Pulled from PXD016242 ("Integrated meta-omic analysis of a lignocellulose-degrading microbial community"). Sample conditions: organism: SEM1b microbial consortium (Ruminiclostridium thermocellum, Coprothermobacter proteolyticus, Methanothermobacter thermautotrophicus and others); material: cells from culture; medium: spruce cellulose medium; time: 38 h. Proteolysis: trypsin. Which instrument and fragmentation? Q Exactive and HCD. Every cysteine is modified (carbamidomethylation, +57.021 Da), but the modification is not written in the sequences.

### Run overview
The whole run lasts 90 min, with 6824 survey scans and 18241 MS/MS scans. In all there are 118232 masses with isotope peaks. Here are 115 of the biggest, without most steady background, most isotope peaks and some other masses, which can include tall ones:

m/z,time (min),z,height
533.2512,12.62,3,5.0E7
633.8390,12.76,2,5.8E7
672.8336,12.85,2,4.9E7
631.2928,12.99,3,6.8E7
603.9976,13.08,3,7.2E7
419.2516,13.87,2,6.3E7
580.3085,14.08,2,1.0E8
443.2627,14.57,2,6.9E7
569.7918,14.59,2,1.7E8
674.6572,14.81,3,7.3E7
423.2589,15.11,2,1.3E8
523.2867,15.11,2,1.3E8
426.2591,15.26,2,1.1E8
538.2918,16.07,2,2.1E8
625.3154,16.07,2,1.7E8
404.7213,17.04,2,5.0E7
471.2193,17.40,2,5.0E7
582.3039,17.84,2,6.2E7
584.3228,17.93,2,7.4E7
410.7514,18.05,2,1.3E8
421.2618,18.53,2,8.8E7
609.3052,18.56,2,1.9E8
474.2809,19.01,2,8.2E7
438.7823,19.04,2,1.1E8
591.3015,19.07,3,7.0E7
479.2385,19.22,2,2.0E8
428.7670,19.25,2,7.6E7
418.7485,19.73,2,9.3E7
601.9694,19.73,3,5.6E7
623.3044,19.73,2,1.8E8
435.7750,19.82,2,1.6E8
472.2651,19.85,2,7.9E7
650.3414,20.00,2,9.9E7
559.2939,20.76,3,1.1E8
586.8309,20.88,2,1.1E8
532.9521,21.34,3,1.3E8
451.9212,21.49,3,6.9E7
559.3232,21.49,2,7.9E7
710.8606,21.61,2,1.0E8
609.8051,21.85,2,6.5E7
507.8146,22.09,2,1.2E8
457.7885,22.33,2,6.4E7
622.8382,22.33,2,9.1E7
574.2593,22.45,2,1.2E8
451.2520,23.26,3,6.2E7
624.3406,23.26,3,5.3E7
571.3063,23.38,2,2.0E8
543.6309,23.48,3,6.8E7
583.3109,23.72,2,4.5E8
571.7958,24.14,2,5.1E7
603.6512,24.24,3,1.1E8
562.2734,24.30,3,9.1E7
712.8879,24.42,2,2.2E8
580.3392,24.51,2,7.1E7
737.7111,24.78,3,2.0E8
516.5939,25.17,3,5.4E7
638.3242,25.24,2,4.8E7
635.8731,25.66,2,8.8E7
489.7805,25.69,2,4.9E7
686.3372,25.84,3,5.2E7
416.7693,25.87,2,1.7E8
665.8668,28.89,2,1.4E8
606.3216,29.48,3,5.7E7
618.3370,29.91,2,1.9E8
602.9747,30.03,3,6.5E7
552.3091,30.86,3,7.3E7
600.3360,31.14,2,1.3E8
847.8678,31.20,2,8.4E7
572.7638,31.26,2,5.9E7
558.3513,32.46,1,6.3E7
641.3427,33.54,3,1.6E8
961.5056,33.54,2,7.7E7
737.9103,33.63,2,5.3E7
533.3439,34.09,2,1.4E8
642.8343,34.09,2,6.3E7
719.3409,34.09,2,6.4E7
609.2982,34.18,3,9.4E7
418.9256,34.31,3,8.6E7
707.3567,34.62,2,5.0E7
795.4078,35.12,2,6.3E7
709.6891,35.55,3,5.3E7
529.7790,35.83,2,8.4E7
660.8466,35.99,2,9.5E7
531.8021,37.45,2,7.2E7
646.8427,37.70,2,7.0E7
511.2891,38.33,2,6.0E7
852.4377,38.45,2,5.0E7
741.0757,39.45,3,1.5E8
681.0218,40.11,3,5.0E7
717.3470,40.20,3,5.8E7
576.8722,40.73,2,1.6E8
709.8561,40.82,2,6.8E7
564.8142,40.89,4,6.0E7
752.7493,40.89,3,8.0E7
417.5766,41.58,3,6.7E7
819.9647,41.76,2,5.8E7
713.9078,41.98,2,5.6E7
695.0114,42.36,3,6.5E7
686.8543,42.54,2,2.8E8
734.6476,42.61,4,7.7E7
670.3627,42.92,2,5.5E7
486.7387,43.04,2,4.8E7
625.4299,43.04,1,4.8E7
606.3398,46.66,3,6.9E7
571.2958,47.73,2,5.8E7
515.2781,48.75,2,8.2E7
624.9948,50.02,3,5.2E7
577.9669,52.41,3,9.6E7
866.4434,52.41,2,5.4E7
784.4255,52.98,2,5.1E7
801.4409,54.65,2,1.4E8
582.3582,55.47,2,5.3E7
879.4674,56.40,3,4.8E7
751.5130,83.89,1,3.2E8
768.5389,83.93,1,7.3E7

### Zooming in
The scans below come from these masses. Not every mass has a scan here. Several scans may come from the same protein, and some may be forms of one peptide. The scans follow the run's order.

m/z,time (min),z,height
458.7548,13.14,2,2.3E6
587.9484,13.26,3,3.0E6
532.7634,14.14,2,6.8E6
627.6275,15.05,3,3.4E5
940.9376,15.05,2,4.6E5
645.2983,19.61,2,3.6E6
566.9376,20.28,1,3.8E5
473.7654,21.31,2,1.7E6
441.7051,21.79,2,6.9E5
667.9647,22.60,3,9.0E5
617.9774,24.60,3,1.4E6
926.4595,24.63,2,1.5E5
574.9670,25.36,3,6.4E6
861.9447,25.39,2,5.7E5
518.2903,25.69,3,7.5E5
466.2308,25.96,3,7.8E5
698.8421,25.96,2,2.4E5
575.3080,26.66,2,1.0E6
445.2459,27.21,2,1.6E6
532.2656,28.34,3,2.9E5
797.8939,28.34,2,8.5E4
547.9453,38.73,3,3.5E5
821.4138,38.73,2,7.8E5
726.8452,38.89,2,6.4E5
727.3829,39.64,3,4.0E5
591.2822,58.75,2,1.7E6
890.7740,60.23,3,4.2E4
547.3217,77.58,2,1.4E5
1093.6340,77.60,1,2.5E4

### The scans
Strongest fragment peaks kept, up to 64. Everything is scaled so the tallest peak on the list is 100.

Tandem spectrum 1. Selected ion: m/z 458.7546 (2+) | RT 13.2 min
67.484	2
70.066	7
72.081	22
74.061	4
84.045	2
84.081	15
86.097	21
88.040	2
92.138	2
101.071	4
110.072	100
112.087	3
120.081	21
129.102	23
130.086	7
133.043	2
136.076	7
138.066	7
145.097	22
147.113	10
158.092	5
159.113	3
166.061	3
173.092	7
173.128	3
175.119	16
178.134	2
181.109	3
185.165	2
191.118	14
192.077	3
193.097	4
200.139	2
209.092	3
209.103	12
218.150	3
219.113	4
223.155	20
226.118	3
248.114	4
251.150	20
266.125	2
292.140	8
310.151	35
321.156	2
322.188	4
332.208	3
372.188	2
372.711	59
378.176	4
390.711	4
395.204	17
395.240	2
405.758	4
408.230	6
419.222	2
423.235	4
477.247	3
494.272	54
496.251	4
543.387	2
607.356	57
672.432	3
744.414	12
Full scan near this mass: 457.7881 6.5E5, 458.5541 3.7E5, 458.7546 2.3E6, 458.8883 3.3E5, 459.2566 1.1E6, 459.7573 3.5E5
Best candidate: TAHLVGYR 0.99
What each peak is:
immonium V 72.081
a_1 74.061
immonium L/I 86.097
immonium H 110.072
immonium R-NH3 112.087
immonium Y 136.076
a_2 145.097
y_1-NH3 158.092
b_2 173.092
y_1 175.119
internal AH-CO 181.109
internal AH 209.103
internal HL-CO 223.155
internal HL 251.150
b_3-H2O 292.140
b_3 310.151
y_2-NH3 321.156
internal AHL 322.188
y_6++ 372.711
y_3-NH3 378.176
y_3 395.204
a_4 395.240
y_7++ 408.230
b_4 423.235
y_4-NH3 477.247
y_4 494.272
y_5 607.356
y_6 744.414

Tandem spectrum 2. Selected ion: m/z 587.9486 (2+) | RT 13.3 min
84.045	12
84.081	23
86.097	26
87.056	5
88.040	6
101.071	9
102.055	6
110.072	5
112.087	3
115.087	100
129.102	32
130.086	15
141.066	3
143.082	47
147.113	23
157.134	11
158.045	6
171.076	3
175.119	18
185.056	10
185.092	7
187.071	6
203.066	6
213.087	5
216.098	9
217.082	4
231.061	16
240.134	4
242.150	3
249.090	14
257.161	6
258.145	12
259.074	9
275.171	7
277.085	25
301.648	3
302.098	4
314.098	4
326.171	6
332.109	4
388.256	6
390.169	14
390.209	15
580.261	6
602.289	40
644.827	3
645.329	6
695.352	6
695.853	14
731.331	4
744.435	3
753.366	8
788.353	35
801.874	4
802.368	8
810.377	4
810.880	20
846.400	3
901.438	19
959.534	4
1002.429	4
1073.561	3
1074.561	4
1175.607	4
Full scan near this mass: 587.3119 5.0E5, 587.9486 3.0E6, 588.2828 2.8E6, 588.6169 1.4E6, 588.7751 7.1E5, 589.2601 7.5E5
Best candidate: no confident match

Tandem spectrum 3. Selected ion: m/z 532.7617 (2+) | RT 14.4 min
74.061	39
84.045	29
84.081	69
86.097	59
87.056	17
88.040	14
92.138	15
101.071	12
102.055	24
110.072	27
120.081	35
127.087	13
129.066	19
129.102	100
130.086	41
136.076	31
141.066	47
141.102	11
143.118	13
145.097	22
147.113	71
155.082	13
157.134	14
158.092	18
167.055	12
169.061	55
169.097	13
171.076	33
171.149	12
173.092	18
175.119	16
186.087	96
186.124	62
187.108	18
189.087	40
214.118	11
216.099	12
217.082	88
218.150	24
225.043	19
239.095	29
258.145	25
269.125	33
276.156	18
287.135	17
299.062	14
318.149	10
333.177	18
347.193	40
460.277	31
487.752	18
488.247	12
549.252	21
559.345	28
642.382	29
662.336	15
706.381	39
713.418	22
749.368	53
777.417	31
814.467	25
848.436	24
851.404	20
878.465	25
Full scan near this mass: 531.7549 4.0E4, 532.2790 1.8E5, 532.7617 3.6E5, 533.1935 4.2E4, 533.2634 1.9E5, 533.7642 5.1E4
Best candidate: TDVSLSEDAK 0.99
What each peak is:
a_1 74.061
immonium E-H2O 84.045
immonium K-NH3 84.081
immonium L/I 86.097
immonium D 88.040
immonium E 102.055
y_1-H2O 129.102
y_1-NH3 130.086
y_1 147.113
a_2 189.087
b_2 217.082
y_2 218.150
y_3 333.177
y_5 549.252
y_6 662.336
y_7 749.368
y_8 848.436

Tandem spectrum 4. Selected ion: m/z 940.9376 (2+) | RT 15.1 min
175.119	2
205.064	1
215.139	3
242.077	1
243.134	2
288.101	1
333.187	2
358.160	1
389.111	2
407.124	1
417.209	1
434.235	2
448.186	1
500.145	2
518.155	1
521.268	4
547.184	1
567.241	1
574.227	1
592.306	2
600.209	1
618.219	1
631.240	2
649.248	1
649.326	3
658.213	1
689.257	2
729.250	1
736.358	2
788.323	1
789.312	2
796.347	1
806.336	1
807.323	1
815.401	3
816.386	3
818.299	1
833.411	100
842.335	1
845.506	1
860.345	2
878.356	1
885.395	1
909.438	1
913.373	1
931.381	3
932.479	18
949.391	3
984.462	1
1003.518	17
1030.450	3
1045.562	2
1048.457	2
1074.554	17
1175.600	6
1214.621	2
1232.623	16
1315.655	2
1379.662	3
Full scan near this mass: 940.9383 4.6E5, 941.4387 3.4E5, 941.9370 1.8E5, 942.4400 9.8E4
Best candidate: LEDGSM(ox)GTAAVPSGASTGTR 0.99
What each peak is:
y_1 175.119
internal M(ox)G 205.064
a_2 215.139
b_2 243.134
y_3 333.187
b_3 358.160
internal DGSM(ox) 407.124
y_4-NH3 417.209
y_4 434.235
y_5 521.268
y_6 592.306
b_6-H2O 631.240
b_6 649.248
y_7 649.326
y_8 736.358
b_8-H2O 789.312
b_8 807.323
y_9-H2O 815.401
y_9-NH3 816.386
y_9 833.411
b_9-H2O 860.345
b_9 878.356
b_10-CH4SO 885.395
b_10-H2O 931.381
y_10 932.479
b_10 949.391
b_11-CH4SO 984.462
y_11 1003.518
b_11-H2O 1030.450
b_11 1048.457
y_12 1074.554
y_13 1175.600
y_14-H2O 1214.621
y_14 1232.623
y_15-CH4SO 1315.655
y_15 1379.662

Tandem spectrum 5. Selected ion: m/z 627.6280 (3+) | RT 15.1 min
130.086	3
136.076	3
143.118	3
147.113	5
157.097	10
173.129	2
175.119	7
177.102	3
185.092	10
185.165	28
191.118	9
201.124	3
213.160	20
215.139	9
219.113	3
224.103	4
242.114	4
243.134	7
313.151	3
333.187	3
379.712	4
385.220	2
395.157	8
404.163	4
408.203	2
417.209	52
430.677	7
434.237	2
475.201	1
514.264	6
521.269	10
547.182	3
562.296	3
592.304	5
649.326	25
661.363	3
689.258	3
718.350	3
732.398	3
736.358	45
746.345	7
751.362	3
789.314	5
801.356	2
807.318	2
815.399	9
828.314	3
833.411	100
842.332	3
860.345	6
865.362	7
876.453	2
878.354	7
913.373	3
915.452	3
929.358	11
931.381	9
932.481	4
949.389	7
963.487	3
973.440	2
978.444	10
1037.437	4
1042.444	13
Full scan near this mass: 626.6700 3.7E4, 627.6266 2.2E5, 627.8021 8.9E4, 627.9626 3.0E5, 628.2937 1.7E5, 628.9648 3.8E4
The same neutral mass as scan 4, at another charge and at about the same time. Shared peaks include that scan's y_3, y_4, y_5, y_6, y_7, y_8, y_9 and y_10.
Best candidate: LEDGSM(ox)GTAAVPSGASTGTR 0.99
What each peak is:
internal PS-CO 157.097
y_1 175.119
internal PS 185.092
a_2 215.139
internal PSG-H2O 224.103
internal PSG 242.114
b_2 243.134
internal PSGA 313.151
y_3 333.187
y_9-H2O++ 408.203
y_9++ 417.209
y_4 434.237
y_5 521.269
y_6 592.304
y_7 649.326
y_8-H2O 718.350
y_8 736.358
b_8-H2O 789.314
b_8 807.318
y_9-H2O 815.399
y_9 833.411
b_9-H2O 860.345
b_9 878.354
y_10-NH3 915.452
b_10-H2O 931.381
y_10 932.481
b_10 949.389

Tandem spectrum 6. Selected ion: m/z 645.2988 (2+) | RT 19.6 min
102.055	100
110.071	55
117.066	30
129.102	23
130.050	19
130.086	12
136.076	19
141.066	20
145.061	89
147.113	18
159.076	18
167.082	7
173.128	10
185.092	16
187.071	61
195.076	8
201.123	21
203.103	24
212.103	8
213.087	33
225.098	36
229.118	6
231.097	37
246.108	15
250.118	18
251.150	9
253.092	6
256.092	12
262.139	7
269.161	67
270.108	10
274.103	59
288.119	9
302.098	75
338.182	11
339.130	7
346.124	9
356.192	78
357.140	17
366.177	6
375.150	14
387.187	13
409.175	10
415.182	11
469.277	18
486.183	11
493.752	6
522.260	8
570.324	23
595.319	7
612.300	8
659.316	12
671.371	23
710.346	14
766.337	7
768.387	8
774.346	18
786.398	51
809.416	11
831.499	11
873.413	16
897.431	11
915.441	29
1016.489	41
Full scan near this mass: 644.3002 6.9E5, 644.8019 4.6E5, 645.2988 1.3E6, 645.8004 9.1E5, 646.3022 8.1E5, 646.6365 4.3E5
Best candidate: SGETEDTTISHL 0.99
What each peak is:
immonium E 102.055
immonium H 110.071
a_2 117.066
b_2 145.061
internal GE-CO 159.076
internal IS-CO 173.128
internal TT-H2O 185.092
internal GE 187.071
internal IS 201.123
internal TT 203.103
internal ET-H2O 213.087
internal SH 225.098
internal ET 231.097
a_3 246.108
y_2-H2O 251.150
b_3-H2O 256.092
y_2 269.161
internal GET-H2O 270.108
b_3 274.103
internal GET 288.119
y_3-H2O 338.182
internal TED 346.124
y_3 356.192
b_4-H2O 357.140
b_4 375.150
y_4 469.277
b_5-H2O 486.183
y_5 570.324
y_6 671.371
y_7-H2O 768.387
y_7 786.398
y_8-H2O 897.431
y_8 915.441
y_9 1016.489

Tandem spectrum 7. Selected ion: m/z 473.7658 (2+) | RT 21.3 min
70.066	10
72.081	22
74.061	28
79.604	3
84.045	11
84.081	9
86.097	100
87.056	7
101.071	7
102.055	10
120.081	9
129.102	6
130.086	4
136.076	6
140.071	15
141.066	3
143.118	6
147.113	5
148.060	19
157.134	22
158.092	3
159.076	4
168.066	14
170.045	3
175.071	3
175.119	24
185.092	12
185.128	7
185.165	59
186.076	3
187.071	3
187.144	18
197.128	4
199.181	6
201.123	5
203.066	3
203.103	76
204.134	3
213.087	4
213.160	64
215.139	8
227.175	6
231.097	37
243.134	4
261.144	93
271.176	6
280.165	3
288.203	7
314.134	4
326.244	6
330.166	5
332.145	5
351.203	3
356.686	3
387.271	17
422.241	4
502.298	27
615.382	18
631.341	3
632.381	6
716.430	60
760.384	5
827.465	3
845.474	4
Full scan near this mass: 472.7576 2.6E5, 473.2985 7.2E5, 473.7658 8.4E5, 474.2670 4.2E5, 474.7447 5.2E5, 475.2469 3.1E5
Best candidate: TETLDVIR 0.99
What each peak is:
immonium V 72.081
a_1 74.061
immonium E-H2O 84.045
immonium L/I 86.097
immonium E 102.055
y_1-NH3 158.092
y_1 175.119
internal VI-CO 185.165
internal TL-CO 187.144
internal TL-H2O 197.128
a_2 203.103
b_2-H2O 213.087
internal VI 213.160
internal TL 215.139
b_2 231.097
y_2-NH3 271.176
y_2 288.203
b_3-H2O 314.134
internal TLD 330.166
b_3 332.145
y_3 387.271
y_4 502.298
y_5 615.382
y_6 716.430
y_7-H2O 827.465
y_7 845.474

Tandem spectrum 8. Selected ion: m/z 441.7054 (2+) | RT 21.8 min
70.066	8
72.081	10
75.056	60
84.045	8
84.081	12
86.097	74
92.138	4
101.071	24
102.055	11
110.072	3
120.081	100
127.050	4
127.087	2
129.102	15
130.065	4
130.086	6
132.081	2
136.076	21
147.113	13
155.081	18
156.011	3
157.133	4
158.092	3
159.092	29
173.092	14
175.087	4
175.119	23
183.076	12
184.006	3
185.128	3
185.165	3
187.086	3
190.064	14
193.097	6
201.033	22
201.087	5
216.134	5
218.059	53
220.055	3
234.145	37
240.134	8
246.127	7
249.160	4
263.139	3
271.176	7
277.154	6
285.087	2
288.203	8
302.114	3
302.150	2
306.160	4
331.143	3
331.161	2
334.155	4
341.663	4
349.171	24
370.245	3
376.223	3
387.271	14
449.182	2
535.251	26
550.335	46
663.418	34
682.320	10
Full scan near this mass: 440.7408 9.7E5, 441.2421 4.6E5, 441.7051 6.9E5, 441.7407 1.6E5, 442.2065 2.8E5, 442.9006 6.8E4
Best candidate: EAFWDSK 0.95
What each peak is:
immonium E-H2O 84.045
immonium K-NH3 84.081
a_1 102.055
immonium F 120.081
y_1-H2O 129.102
y_1-NH3 130.086
y_1 147.113
immonium W 159.092
a_2 173.092
b_2-H2O 183.076
b_2 201.087
y_2-H2O 216.134
y_2 234.145
y_3-H2O 331.161
y_5++ 341.663
y_3 349.171
internal FWD 449.182
y_4 535.251
y_5 682.320

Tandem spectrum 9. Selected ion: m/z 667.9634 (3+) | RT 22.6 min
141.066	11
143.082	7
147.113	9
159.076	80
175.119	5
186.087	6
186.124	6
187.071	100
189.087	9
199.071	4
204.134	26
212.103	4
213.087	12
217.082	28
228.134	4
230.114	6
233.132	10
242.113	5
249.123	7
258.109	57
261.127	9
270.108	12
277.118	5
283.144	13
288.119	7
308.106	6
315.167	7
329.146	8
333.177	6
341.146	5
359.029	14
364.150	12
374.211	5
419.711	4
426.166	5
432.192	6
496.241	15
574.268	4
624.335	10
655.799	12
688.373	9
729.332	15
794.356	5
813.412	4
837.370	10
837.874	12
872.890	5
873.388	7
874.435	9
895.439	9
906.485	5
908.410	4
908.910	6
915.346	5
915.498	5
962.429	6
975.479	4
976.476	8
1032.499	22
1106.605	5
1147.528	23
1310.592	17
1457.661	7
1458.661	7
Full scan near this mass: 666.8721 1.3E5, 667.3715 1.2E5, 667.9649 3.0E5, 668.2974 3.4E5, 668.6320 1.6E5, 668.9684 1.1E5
Best candidate: DAAASEFYDGTSYKYEGK 0.99
What each peak is:
internal AA 143.082
y_1 147.113
a_2 159.076
y_2-H2O 186.124
b_2 187.071
internal TS 189.087
internal SE-H2O 199.071
y_2 204.134
internal SE 217.082
a_3 230.114
internal EF-CO 249.123
b_3 258.109
internal ASE-H2O 270.108
internal EF 277.118
internal ASE 288.119
y_3-H2O 315.167
b_4 329.146
y_3 333.177
internal SEF 364.150
internal FYD 426.166
y_4 496.241
y_10++ 574.268
y_5 624.335
y_11++ 655.799
y_12++ 729.332
y_14++ 837.370
y_14++ isotope 837.874
y_15++ 872.890
y_15++ isotope 873.388
y_7 874.435
y_16++ 908.410
y_16++ isotope 908.910
y_8 975.479
y_9 1032.499
y_10 1147.528
y_11 1310.592
y_12 1457.661
y_12 isotope 1458.661

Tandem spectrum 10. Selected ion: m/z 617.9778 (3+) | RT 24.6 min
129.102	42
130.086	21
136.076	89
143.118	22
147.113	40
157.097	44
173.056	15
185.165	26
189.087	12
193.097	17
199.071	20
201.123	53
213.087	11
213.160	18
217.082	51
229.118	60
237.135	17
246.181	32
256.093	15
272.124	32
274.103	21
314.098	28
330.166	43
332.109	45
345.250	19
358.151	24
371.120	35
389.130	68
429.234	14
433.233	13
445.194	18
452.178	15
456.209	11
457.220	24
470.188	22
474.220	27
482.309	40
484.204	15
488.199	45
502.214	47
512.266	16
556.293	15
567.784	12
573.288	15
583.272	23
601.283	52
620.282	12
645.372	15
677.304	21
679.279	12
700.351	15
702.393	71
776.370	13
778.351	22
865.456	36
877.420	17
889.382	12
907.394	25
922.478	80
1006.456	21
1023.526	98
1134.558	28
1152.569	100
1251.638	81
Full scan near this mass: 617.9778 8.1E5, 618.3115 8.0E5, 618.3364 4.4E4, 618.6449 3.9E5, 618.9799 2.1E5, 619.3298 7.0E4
Best candidate: VGDTDIVETGYGYHVVK 0.99
What each peak is:
a_2 129.102
y_1-NH3 130.086
immonium Y 136.076
y_1 147.113
b_2 157.097
internal GD 173.056
internal IV-CO 185.165
internal DT-CO 189.087
internal DT-H2O 199.071
internal DI-CO 201.123
internal IV 213.160
internal DT 217.082
internal DI 229.118
internal HV 237.135
y_2 246.181
internal GDT-H2O 256.093
b_3 272.124
internal GDT 274.103
internal DTD-H2O 314.098
internal TDI 330.166
internal DTD 332.109
y_3 345.250
internal GYH 358.151
internal GDTD 389.130
internal TDIV 429.234
y_7++ 433.233
internal DTDI 445.194
internal GYHV 457.220
b_5-H2O 470.188
y_4 482.309
b_5 488.199
y_9++ 512.266
y_10-H2O++ 567.784
a_6 573.288
b_6-H2O 583.272
b_6 601.283
y_5 645.372
b_7 700.351
y_6 702.393
y_7 865.456
y_8 922.478
y_9 1023.526
y_10-H2O 1134.558
y_10 1152.569
y_11 1251.638

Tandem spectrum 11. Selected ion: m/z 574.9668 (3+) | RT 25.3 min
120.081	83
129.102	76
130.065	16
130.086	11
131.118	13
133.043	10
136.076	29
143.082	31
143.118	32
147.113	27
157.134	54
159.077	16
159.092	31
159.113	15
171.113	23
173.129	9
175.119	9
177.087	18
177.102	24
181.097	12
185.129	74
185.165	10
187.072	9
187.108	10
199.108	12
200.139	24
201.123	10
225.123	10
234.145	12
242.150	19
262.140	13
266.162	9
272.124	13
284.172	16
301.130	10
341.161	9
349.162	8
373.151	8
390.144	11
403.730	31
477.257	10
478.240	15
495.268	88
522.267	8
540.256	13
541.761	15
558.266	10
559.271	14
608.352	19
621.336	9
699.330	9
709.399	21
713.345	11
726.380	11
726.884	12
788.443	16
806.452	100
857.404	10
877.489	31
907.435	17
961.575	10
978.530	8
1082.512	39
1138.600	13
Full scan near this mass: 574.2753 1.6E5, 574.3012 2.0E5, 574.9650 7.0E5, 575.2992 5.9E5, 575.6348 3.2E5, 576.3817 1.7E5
Best candidate: IAVGDEGGFAPTLPNHK 0.99
What each peak is:
immonium F 120.081
y_1-H2O 129.102
y_1-NH3 130.086
internal AV-CO 143.118
y_1 147.113
a_2 157.134
internal EG-CO 159.077
internal AV 171.113
internal PT-H2O 181.097
b_2 185.129
internal EG 187.072
internal PT 199.108
y_2-H2O 266.162
internal VGD 272.124
y_2 284.172
internal PNH 349.162
y_7++ 403.730
y_4-H2O 477.257
y_4-NH3 478.240
y_4 495.268
y_5 608.352
b_8 699.330
y_6 709.399
y_7-H2O 788.443
y_7 806.452
y_8 877.489
y_11 1138.600

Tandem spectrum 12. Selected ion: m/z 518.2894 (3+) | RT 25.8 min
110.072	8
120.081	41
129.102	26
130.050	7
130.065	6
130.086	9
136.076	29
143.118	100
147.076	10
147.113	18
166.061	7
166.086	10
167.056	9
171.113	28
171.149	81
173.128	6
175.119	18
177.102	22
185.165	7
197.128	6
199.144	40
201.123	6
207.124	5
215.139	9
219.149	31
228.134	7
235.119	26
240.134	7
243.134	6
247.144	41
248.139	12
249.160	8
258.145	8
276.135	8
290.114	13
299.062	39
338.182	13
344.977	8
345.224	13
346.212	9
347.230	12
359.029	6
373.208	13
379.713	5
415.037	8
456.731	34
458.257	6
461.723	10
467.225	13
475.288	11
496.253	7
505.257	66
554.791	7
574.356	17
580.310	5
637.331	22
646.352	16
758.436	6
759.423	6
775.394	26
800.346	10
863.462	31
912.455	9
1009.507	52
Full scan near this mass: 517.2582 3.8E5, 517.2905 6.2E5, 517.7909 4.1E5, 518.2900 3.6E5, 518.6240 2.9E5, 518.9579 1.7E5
Best candidate: VVVFVPHESVDAVR 0.99
What each peak is:
immonium H 110.072
immonium F 120.081
a_2 171.149
y_1 175.119
b_2 199.144
y_3 345.224
internal VVF 346.212
y_8++ 456.731
y_9-H2O++ 496.253
y_9++ 505.257
y_10++ 554.791
y_6 646.352
y_7 775.394
y_8 912.455
y_9 1009.507

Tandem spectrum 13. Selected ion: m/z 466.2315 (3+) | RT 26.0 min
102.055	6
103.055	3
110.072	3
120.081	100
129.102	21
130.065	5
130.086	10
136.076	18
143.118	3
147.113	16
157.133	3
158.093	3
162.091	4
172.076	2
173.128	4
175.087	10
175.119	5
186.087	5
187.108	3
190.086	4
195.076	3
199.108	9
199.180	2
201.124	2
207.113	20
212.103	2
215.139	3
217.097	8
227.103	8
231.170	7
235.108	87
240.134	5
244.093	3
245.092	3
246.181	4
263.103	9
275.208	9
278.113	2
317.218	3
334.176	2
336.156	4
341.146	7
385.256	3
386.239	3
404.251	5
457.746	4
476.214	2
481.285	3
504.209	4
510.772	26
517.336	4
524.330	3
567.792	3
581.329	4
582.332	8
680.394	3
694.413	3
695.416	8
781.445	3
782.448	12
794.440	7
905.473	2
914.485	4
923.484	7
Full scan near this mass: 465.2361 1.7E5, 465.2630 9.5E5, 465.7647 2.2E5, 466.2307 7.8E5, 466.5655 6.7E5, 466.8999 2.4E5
Best candidate: DFNPENYIEKK 0.99
What each peak is:
immonium E 102.055
immonium F 120.081
y_1-H2O 129.102
y_1-NH3 130.086
immonium Y 136.076
y_1 147.113
internal PE-CO 199.108
internal NP 212.103
internal PE 227.103
a_2 235.108
internal EN 244.093
b_2-H2O 245.092
b_2 263.103
y_2 275.208
internal NY 278.113
internal NPE 341.146
y_3-H2O 386.239
y_3 404.251
internal PENY 504.209
y_8++ 510.772
y_4 517.336
y_9++ 567.792
y_5 680.394
y_6 794.440
y_7-H2O 905.473
y_7 923.484

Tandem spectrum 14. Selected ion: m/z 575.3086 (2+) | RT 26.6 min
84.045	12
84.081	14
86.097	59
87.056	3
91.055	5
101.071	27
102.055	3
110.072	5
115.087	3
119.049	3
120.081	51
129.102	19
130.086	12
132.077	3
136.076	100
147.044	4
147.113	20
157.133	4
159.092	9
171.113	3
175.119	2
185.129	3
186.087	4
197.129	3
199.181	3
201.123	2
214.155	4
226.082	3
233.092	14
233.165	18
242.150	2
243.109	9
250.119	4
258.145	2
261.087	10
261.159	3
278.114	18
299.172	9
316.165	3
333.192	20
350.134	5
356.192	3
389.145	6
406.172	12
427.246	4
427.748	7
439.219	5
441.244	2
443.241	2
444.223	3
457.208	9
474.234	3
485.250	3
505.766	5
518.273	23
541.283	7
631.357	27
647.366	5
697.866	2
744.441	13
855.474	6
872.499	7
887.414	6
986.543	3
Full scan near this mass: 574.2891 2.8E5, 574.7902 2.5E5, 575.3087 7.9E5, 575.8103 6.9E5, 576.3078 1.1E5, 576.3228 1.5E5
Best candidate: YNQILGQWK 0.99
What each peak is:
immonium Q-NH3 84.045
immonium K-NH3 84.081
immonium L/I 86.097
immonium N 87.056
immonium Q 101.071
y_1-H2O 129.102
y_1-NH3 130.086
immonium Y 136.076
y_1 147.113
immonium W 159.092
internal LG 171.113
internal GQ 186.087
internal QI-CO 214.155
internal QI 242.150
internal NQ 243.109
a_2 250.119
b_2-NH3 261.087
b_2 278.114
internal LGQ 299.172
y_2-NH3 316.165
y_2 333.192
internal NQI 356.192
b_3-NH3 389.145
b_3 406.172
y_3-H2O 443.241
y_3-NH3 444.223
internal LGQW 485.250
y_4 518.273
y_5 631.357
y_6 744.441
y_7-NH3 855.474
y_7 872.499
y_8 986.543

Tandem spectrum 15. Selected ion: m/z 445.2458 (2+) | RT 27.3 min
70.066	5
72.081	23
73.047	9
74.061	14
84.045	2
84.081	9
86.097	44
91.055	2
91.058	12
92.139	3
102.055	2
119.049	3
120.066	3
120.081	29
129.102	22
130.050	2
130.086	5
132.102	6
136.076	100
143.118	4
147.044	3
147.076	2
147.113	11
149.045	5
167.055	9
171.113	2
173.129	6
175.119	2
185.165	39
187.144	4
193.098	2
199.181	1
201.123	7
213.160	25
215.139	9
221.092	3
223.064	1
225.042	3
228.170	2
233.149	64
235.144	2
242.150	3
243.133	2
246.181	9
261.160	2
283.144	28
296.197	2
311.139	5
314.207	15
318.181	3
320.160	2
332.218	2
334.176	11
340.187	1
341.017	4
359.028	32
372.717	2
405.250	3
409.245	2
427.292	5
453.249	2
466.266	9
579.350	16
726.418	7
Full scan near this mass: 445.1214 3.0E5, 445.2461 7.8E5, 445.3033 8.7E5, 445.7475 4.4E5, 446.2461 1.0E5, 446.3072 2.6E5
Best candidate: YFLGYVK 0.99
What each peak is:
immonium V 72.081
immonium K-NH3 84.081
immonium L/I 86.097
immonium F 120.081
y_1-H2O 129.102
y_1-NH3 130.086
immonium Y 136.076
internal LG-CO 143.118
y_1 147.113
internal LG 171.113
internal GY-CO 193.098
internal GY 221.092
y_2-H2O 228.170
y_2 246.181
internal FL 261.160
a_2 283.144
b_2 311.139
internal FLG 318.181
internal GYV 320.160
internal LGY 334.176
y_3 409.245
y_4 466.266
y_5 579.350
y_6 726.418

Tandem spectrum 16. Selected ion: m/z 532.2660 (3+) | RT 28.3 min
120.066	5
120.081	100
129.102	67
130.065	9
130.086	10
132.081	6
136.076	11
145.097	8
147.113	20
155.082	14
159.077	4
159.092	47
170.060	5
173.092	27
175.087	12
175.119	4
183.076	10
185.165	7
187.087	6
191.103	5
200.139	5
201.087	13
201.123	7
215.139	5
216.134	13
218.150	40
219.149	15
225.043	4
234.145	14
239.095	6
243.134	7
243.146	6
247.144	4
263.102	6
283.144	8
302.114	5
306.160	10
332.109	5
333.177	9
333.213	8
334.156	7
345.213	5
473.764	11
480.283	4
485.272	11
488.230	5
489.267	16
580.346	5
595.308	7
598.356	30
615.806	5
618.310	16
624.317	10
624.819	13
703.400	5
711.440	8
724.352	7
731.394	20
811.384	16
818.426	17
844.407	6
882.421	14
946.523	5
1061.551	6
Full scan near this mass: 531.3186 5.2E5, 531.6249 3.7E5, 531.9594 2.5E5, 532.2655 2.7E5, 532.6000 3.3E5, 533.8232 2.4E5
Compared with scan 8, the neutral mass is about 712.38 Da heavier. Recurring here: that scan's b_2 and y_1. Shifted by that mass: that scan's y_2 to 946.523 (y_9 here), y_3 to 1061.551 (y_10 here).
Best candidate: EAFWDSKIEGVDAK 0.99
What each peak is:
immonium F 120.081
y_1-H2O 129.102
y_1-NH3 130.086
y_1 147.113
immonium W 159.092
a_2 173.092
b_2-H2O 183.076
y_2-H2O 200.139
b_2 201.087
y_2-NH3 201.123
internal IE-CO 215.139
internal SK 216.134
y_2 218.150
internal IE 243.134
internal WD 302.114
internal FW-CO 306.160
y_3 333.177
internal FW 334.156
y_9++ 473.764
y_5 489.267
y_11-NH3++ 615.806
y_6 618.310
y_11++ 624.317
y_11++ isotope 624.819
y_7 731.394
y_9 946.523
y_10 1061.551

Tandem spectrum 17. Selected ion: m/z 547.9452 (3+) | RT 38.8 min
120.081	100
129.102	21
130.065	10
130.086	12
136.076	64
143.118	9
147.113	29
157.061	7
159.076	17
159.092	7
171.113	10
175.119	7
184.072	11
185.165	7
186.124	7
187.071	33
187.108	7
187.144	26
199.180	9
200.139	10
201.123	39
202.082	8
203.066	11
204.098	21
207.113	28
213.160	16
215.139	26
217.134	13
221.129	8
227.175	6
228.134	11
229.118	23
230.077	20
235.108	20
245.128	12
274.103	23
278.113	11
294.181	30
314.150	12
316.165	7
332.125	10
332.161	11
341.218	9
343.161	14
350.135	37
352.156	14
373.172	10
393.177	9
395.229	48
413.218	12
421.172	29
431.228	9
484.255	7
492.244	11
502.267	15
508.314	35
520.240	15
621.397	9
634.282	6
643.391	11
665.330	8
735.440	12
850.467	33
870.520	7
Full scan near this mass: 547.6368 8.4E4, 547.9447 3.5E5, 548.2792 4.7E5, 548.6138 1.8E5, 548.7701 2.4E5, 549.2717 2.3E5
Best candidate: FSDAVNSADNLITFK 0.99
What each peak is:
immonium F 120.081
y_1-H2O 129.102
y_1-NH3 130.086
internal AV-CO 143.118
y_1 147.113
internal SA 159.076
internal AV 171.113
internal NS-H2O 184.072
internal DA 187.071
internal IT-CO 187.144
internal LI-CO 199.180
internal NL-CO 200.139
internal NS 202.082
internal SD 203.066
a_2 207.113
internal IT 215.139
internal LI 227.175
internal NL 228.134
internal DN 230.077
b_2 235.108
internal SDA 274.103
y_2 294.181
b_3-H2O 332.125
internal NLI 341.218
internal DNL 343.161
b_3 350.135
internal SDAV 373.172
a_4 393.177
y_3 395.229
b_4 421.172
a_5 492.244
y_4 508.314
b_5 520.240
y_5 621.397
b_6 634.282
y_6 735.440
y_7 850.467

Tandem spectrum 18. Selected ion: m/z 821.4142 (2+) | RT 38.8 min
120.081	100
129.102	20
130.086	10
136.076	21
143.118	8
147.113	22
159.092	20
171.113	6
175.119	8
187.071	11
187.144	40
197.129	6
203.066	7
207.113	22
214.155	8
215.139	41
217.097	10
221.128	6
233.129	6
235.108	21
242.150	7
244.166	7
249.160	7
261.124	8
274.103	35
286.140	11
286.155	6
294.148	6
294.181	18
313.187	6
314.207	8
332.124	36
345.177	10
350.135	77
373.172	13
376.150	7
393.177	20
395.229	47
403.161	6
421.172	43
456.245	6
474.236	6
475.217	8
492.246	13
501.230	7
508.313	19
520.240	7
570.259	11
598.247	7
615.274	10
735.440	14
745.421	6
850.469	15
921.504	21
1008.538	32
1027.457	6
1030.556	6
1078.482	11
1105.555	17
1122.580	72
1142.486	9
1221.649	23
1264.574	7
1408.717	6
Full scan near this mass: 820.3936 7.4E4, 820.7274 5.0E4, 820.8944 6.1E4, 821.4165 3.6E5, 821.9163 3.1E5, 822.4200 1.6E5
The same neutral mass as scan 17, in a different charge state and at about the same time. The peaks in common include that scan's b_4, b_5, y_1, y_2, y_3, y_4, y_6 and y_7.
Best candidate: FSDAVNSADNLITFK 0.99
What each peak is:
immonium F 120.081
y_1-H2O 129.102
y_1-NH3 130.086
internal AV-CO 143.118
y_1 147.113
internal AV 171.113
internal DA 187.071
internal IT-CO 187.144
internal IT-H2O 197.129
internal SD 203.066
a_2 207.113
internal IT 215.139
b_2-H2O 217.097
b_2 235.108
internal SDA 274.103
internal DAV 286.140
y_2 294.181
b_3-H2O 332.124
b_3 350.135
internal SDAV 373.172
a_4 393.177
y_3 395.229
b_4-H2O 403.161
b_4 421.172
internal DNLI 456.245
a_5 492.246
y_4 508.313
b_5 520.240
y_6 735.440
y_7 850.469
y_8 921.504
y_9 1008.538
y_10-NH3 1105.555
y_10 1122.580
y_11 1221.649

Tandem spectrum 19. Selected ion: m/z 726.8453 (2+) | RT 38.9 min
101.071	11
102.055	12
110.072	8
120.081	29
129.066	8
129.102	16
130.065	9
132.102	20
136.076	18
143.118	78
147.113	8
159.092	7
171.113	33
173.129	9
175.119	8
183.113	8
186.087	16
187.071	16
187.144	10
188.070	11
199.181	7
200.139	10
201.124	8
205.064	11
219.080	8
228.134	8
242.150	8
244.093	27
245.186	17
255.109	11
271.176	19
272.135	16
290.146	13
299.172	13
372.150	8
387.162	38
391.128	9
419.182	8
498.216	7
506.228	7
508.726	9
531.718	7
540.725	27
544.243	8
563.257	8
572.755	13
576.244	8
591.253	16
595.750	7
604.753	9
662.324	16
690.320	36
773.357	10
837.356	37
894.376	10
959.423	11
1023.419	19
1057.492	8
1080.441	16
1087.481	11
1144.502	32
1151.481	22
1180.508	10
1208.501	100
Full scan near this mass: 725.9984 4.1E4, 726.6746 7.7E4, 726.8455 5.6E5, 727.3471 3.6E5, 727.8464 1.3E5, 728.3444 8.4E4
Best candidate: DRDGFVM(ox)GEGAGII 0.99
What each peak is:
internal GA-CO 101.071
immonium E 102.055
immonium F 120.081
internal GA 129.066
y_1 132.102
internal GI-CO 143.118
internal GI 171.113
internal GAG 186.087
internal GE 187.071
internal M(ox)G 205.064
internal AGI 242.150
internal GEG 244.093
y_2 245.186
b_2-NH3 255.109
b_2 272.135
internal GAGI 299.172
b_3 387.162
internal M(ox)GEG 391.128
b_7++ 419.182
b_10-H2O++ 531.718
b_10++ 540.725
a_5 563.257
b_11++ 576.244
b_5 591.253
b_12-H2O++ 595.750
b_12++ 604.753
a_6 662.324
b_6 690.320
b_7-CH4SO 773.357
b_7 837.356
b_8 894.376
b_9-CH4SO 959.423
b_9 1023.419
b_10 1080.441
b_11-CH4SO 1087.481
b_12-CH4SO 1144.502
b_11 1151.481
a_12 1180.508
b_12 1208.501

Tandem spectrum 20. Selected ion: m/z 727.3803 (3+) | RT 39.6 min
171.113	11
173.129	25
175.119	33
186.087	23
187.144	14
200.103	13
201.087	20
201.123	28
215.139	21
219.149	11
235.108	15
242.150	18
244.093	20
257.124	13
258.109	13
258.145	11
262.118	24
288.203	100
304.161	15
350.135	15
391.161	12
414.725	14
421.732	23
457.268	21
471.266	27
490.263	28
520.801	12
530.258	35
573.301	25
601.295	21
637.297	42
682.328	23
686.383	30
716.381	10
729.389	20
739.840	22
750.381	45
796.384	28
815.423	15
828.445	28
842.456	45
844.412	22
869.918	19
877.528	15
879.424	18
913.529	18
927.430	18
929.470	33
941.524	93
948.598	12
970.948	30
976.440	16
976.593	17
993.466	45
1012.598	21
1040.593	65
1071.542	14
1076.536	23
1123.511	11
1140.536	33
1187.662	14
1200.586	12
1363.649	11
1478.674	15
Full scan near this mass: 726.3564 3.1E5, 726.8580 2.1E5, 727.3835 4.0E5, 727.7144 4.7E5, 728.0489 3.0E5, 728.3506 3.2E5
Best candidate: LGM(ox)LRPSAVVFNELM(ox)SDIR 0.99
What each peak is:
b_2 171.113
y_1 175.119
internal NE 244.093
internal SAV 258.145
internal FN 262.118
y_2 288.203
internal FNE 391.161
b_8++ 421.732
b_9++ 471.266
y_4 490.263
b_10++ 520.801
y_5-CH4SO 573.301
y_5 637.297
y_6-CH4SO 686.383
y_6 750.381
y_7-CH4SO 815.423
b_8 842.456
b_9-CH4SO 877.528
y_7 879.424
a_9 913.529
y_8-CH4SO 929.470
b_9 941.524
y_8-NH3 976.440
b_10-CH4SO 976.593
y_8 993.466
a_10 1012.598
b_10 1040.593
y_9-CH4SO 1076.536
y_9-NH3 1123.511
y_9 1140.536
b_11 1187.662

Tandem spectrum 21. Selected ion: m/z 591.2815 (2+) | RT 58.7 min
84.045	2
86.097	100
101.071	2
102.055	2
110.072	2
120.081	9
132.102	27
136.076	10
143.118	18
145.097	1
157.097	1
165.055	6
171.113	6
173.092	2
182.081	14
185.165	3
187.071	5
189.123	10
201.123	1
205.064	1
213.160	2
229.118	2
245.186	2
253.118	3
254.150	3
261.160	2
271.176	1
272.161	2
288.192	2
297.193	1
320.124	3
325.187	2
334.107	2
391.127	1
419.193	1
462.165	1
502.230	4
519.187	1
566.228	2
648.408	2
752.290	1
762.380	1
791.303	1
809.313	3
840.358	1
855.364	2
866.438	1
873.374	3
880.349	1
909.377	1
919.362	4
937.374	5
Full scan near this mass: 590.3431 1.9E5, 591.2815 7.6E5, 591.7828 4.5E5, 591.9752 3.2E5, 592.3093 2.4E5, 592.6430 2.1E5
Relative to scan 19, this peptide measures about 271.13 Da lighter. Recurring here: scan 19's y_1 and y_2. Moved by the same mass: that scan's b_5 to 320.124 (b_3 here), b_6 to 419.193 (b_4 here), b_7 to 566.228 (b_5 here), b_9 to 752.290 (b_7 here), b_10 to 809.313 (b_8 here).
Best candidate: DGFVM(ox)GEGAGII 0.70; or DGFVM(ox)GEGAGIL 0.25
What each peak is (top candidate):
immonium E-H2O 84.045
immonium L/I 86.097
immonium E 102.055
immonium F 120.081
y_1 132.102
internal GI-CO 143.118
internal GI 171.113
internal GE 187.071
internal M(ox)G 205.064
y_2 245.186
b_3 320.124
internal M(ox)GE 334.107
internal M(ox)GEG 391.127
b_4 419.193
b_5-CH4SO 502.230
b_5 566.228
b_7 752.290
b_8-H2O 791.303
b_8 809.313
b_10-CH4SO 873.374
b_9 880.349
a_10 909.377
b_10-H2O 919.362
b_10 937.374

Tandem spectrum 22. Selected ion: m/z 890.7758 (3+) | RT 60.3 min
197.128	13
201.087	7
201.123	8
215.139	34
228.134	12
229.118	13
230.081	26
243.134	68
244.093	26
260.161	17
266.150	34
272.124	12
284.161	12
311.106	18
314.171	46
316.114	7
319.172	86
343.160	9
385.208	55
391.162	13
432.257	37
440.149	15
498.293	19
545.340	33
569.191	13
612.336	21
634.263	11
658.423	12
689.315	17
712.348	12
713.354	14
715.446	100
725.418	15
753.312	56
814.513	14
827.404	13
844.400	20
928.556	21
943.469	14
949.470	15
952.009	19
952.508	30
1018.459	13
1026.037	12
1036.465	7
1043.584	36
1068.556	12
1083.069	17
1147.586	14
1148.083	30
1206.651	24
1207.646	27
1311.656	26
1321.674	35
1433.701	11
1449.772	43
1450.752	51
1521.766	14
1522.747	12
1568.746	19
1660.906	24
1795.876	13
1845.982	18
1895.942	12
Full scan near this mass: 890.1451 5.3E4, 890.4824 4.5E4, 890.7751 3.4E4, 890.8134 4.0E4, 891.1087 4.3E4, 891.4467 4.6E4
Best candidate: YM(ox)EELAPVSLAEDYDNVGLLIGSR 0.99
What each peak is:
internal PVS-H2O 266.150
internal PVS 284.161
b_2 311.106
internal ELA 314.171
internal AED 316.114
y_3 319.172
y_4 432.257
b_3 440.149
y_5 545.340
b_4 569.191
y_6 658.423
b_6-CH4SO 689.315
y_7 715.446
b_6 753.312
y_8 814.513
y_9 928.556
b_9-H2O 1018.459
b_9 1036.465
y_10 1043.584
y_11 1206.651
y_11 isotope 1207.646
y_12 1321.674
y_13-NH3 1433.701
y_14 1521.766

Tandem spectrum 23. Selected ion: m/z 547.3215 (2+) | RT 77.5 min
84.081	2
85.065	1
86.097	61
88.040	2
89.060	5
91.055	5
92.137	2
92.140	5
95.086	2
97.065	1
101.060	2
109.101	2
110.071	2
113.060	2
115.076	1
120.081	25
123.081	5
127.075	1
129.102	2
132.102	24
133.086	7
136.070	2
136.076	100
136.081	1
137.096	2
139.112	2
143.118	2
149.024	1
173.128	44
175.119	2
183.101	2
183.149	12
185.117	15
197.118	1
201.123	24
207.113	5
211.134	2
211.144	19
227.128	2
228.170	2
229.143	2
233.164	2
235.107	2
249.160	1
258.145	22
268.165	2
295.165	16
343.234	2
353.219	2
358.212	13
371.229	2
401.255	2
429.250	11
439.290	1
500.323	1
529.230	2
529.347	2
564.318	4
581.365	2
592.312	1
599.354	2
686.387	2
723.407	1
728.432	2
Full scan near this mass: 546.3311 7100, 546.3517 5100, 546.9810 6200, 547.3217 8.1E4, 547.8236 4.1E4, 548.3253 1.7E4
Best candidate: SLGLPLFAYL 0.99
What each peak is:
immonium L/I 86.097
immonium F 120.081
y_1 132.102
immonium Y 136.076
a_2 173.128
internal LP-CO 183.149
b_2 201.123
internal AY-CO 207.113
internal LP 211.144
internal AY 235.107
b_3 258.145
internal GLP 268.165
y_2 295.165
a_4 343.234
b_4-H2O 353.219
internal PLF 358.212
b_4 371.229
internal PLFA 429.250
b_6 581.365
internal PLFAY 592.312
y_6 723.407
b_7 728.432

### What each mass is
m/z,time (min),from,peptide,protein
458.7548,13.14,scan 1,TAHLVGYR,eno
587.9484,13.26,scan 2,unassigned,-
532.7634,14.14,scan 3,TDVSLSEDAK,PpiC-type peptidyl-prolyl cis-trans isomerase (A3DIQ3)
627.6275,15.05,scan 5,LEDGSM(ox)GTAAVPSGASTGTR,eno
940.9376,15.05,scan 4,LEDGSM(ox)GTAAVPSGASTGTR,eno
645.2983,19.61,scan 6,SGETEDTTISHL,eno
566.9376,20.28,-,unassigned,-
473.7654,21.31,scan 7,TETLDVIR,eno
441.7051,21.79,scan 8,EAFWDSK,PpiC-type peptidyl-prolyl cis-trans isomerase (A3DIQ3)
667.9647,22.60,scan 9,DAAASEFYDGTSYKYEGK,eno
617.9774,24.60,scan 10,VGDTDIVETGYGYHVVK,PpiC-type peptidyl-prolyl cis-trans isomerase (A3DIQ3)
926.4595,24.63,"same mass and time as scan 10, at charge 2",VGDTDIVETGYGYHVVK,PpiC-type peptidyl-prolyl cis-trans isomerase (A3DIQ3)
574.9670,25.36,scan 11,IAVGDEGGFAPTLPNHK,eno
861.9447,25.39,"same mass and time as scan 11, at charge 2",IAVGDEGGFAPTLPNHK,eno
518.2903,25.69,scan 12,VVVFVPHESVDAVR,GTP cyclohydrolase 1 type 2 homolog (A3DDU7)
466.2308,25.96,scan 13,DFNPENYIEKK,fabF
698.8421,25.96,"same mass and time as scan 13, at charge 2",DFNPENYIEKK,fabF
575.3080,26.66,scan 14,YNQILGQWK,PpiC-type peptidyl-prolyl cis-trans isomerase (A3DIQ3)
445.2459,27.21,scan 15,YFLGYVK,PpiC-type peptidyl-prolyl cis-trans isomerase (A3DIQ3)
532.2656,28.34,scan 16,EAFWDSKIEGVDAK,PpiC-type peptidyl-prolyl cis-trans isomerase (A3DIQ3)
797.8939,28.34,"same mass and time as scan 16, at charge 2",EAFWDSKIEGVDAK,PpiC-type peptidyl-prolyl cis-trans isomerase (A3DIQ3)
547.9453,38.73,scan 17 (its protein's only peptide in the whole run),FSDAVNSADNLITFK,glnA1 (rests on one peptide)
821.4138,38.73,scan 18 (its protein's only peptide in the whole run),FSDAVNSADNLITFK,glnA1 (rests on one peptide)
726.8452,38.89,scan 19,DRDGFVM(ox)GEGAGII,fabF
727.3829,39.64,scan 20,LGM(ox)LRPSAVVFNELM(ox)SDIR,Methyl-accepting chemotaxis sensory transducer (A3DK72)
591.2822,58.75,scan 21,DGFVM(ox)GEGAGII (I or L uncertain),fabF
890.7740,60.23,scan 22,YM(ox)EELAPVSLAEDYDNVGLLIGSR,GTP cyclohydrolase 1 type 2 homolog (A3DDU7)
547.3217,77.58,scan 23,SLGLPLFAYL,eno
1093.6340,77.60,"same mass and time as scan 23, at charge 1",SLGLPLFAYL,eno

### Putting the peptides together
- Scans 1, 4, 5, 6, 7, 9, 11 and 23: 7 peptides of Enolase (eno, B5Y9E0, Coprothermobacter proteolyticus). These scans cover residues 32-51, 129-138, 204-220, 246-263, 347-362 and 369-380 of its 432 residues.
- Scans 3, 8, 10, 14, 15 and 16: 6 peptides of PpiC-type peptidyl-prolyl cis-trans isomerase (Cthe_2633, A3DIQ3, Acetivibrio thermocellus). These scans cover residues 55-61, 77-90, 225-234, 298-314 and 337-345 of its 364 residues.
- Scans 12 and 22: 2 peptides of GTP cyclohydrolase 1 type 2 homolog (Cthe_0892, A3DDU7, Acetivibrio thermocellus). These scans cover residues 11-34 and 138-151 of its 368 residues.
- Scans 13, 19 and 21: 3 peptides of 3-oxoacyl-[acyl-carrier-protein] synthase 2 (fabF, F4LTK8, Tepidanaerobacter acetatoxydans). These scans cover residues 56-66 and 226-239 of its 413 residues.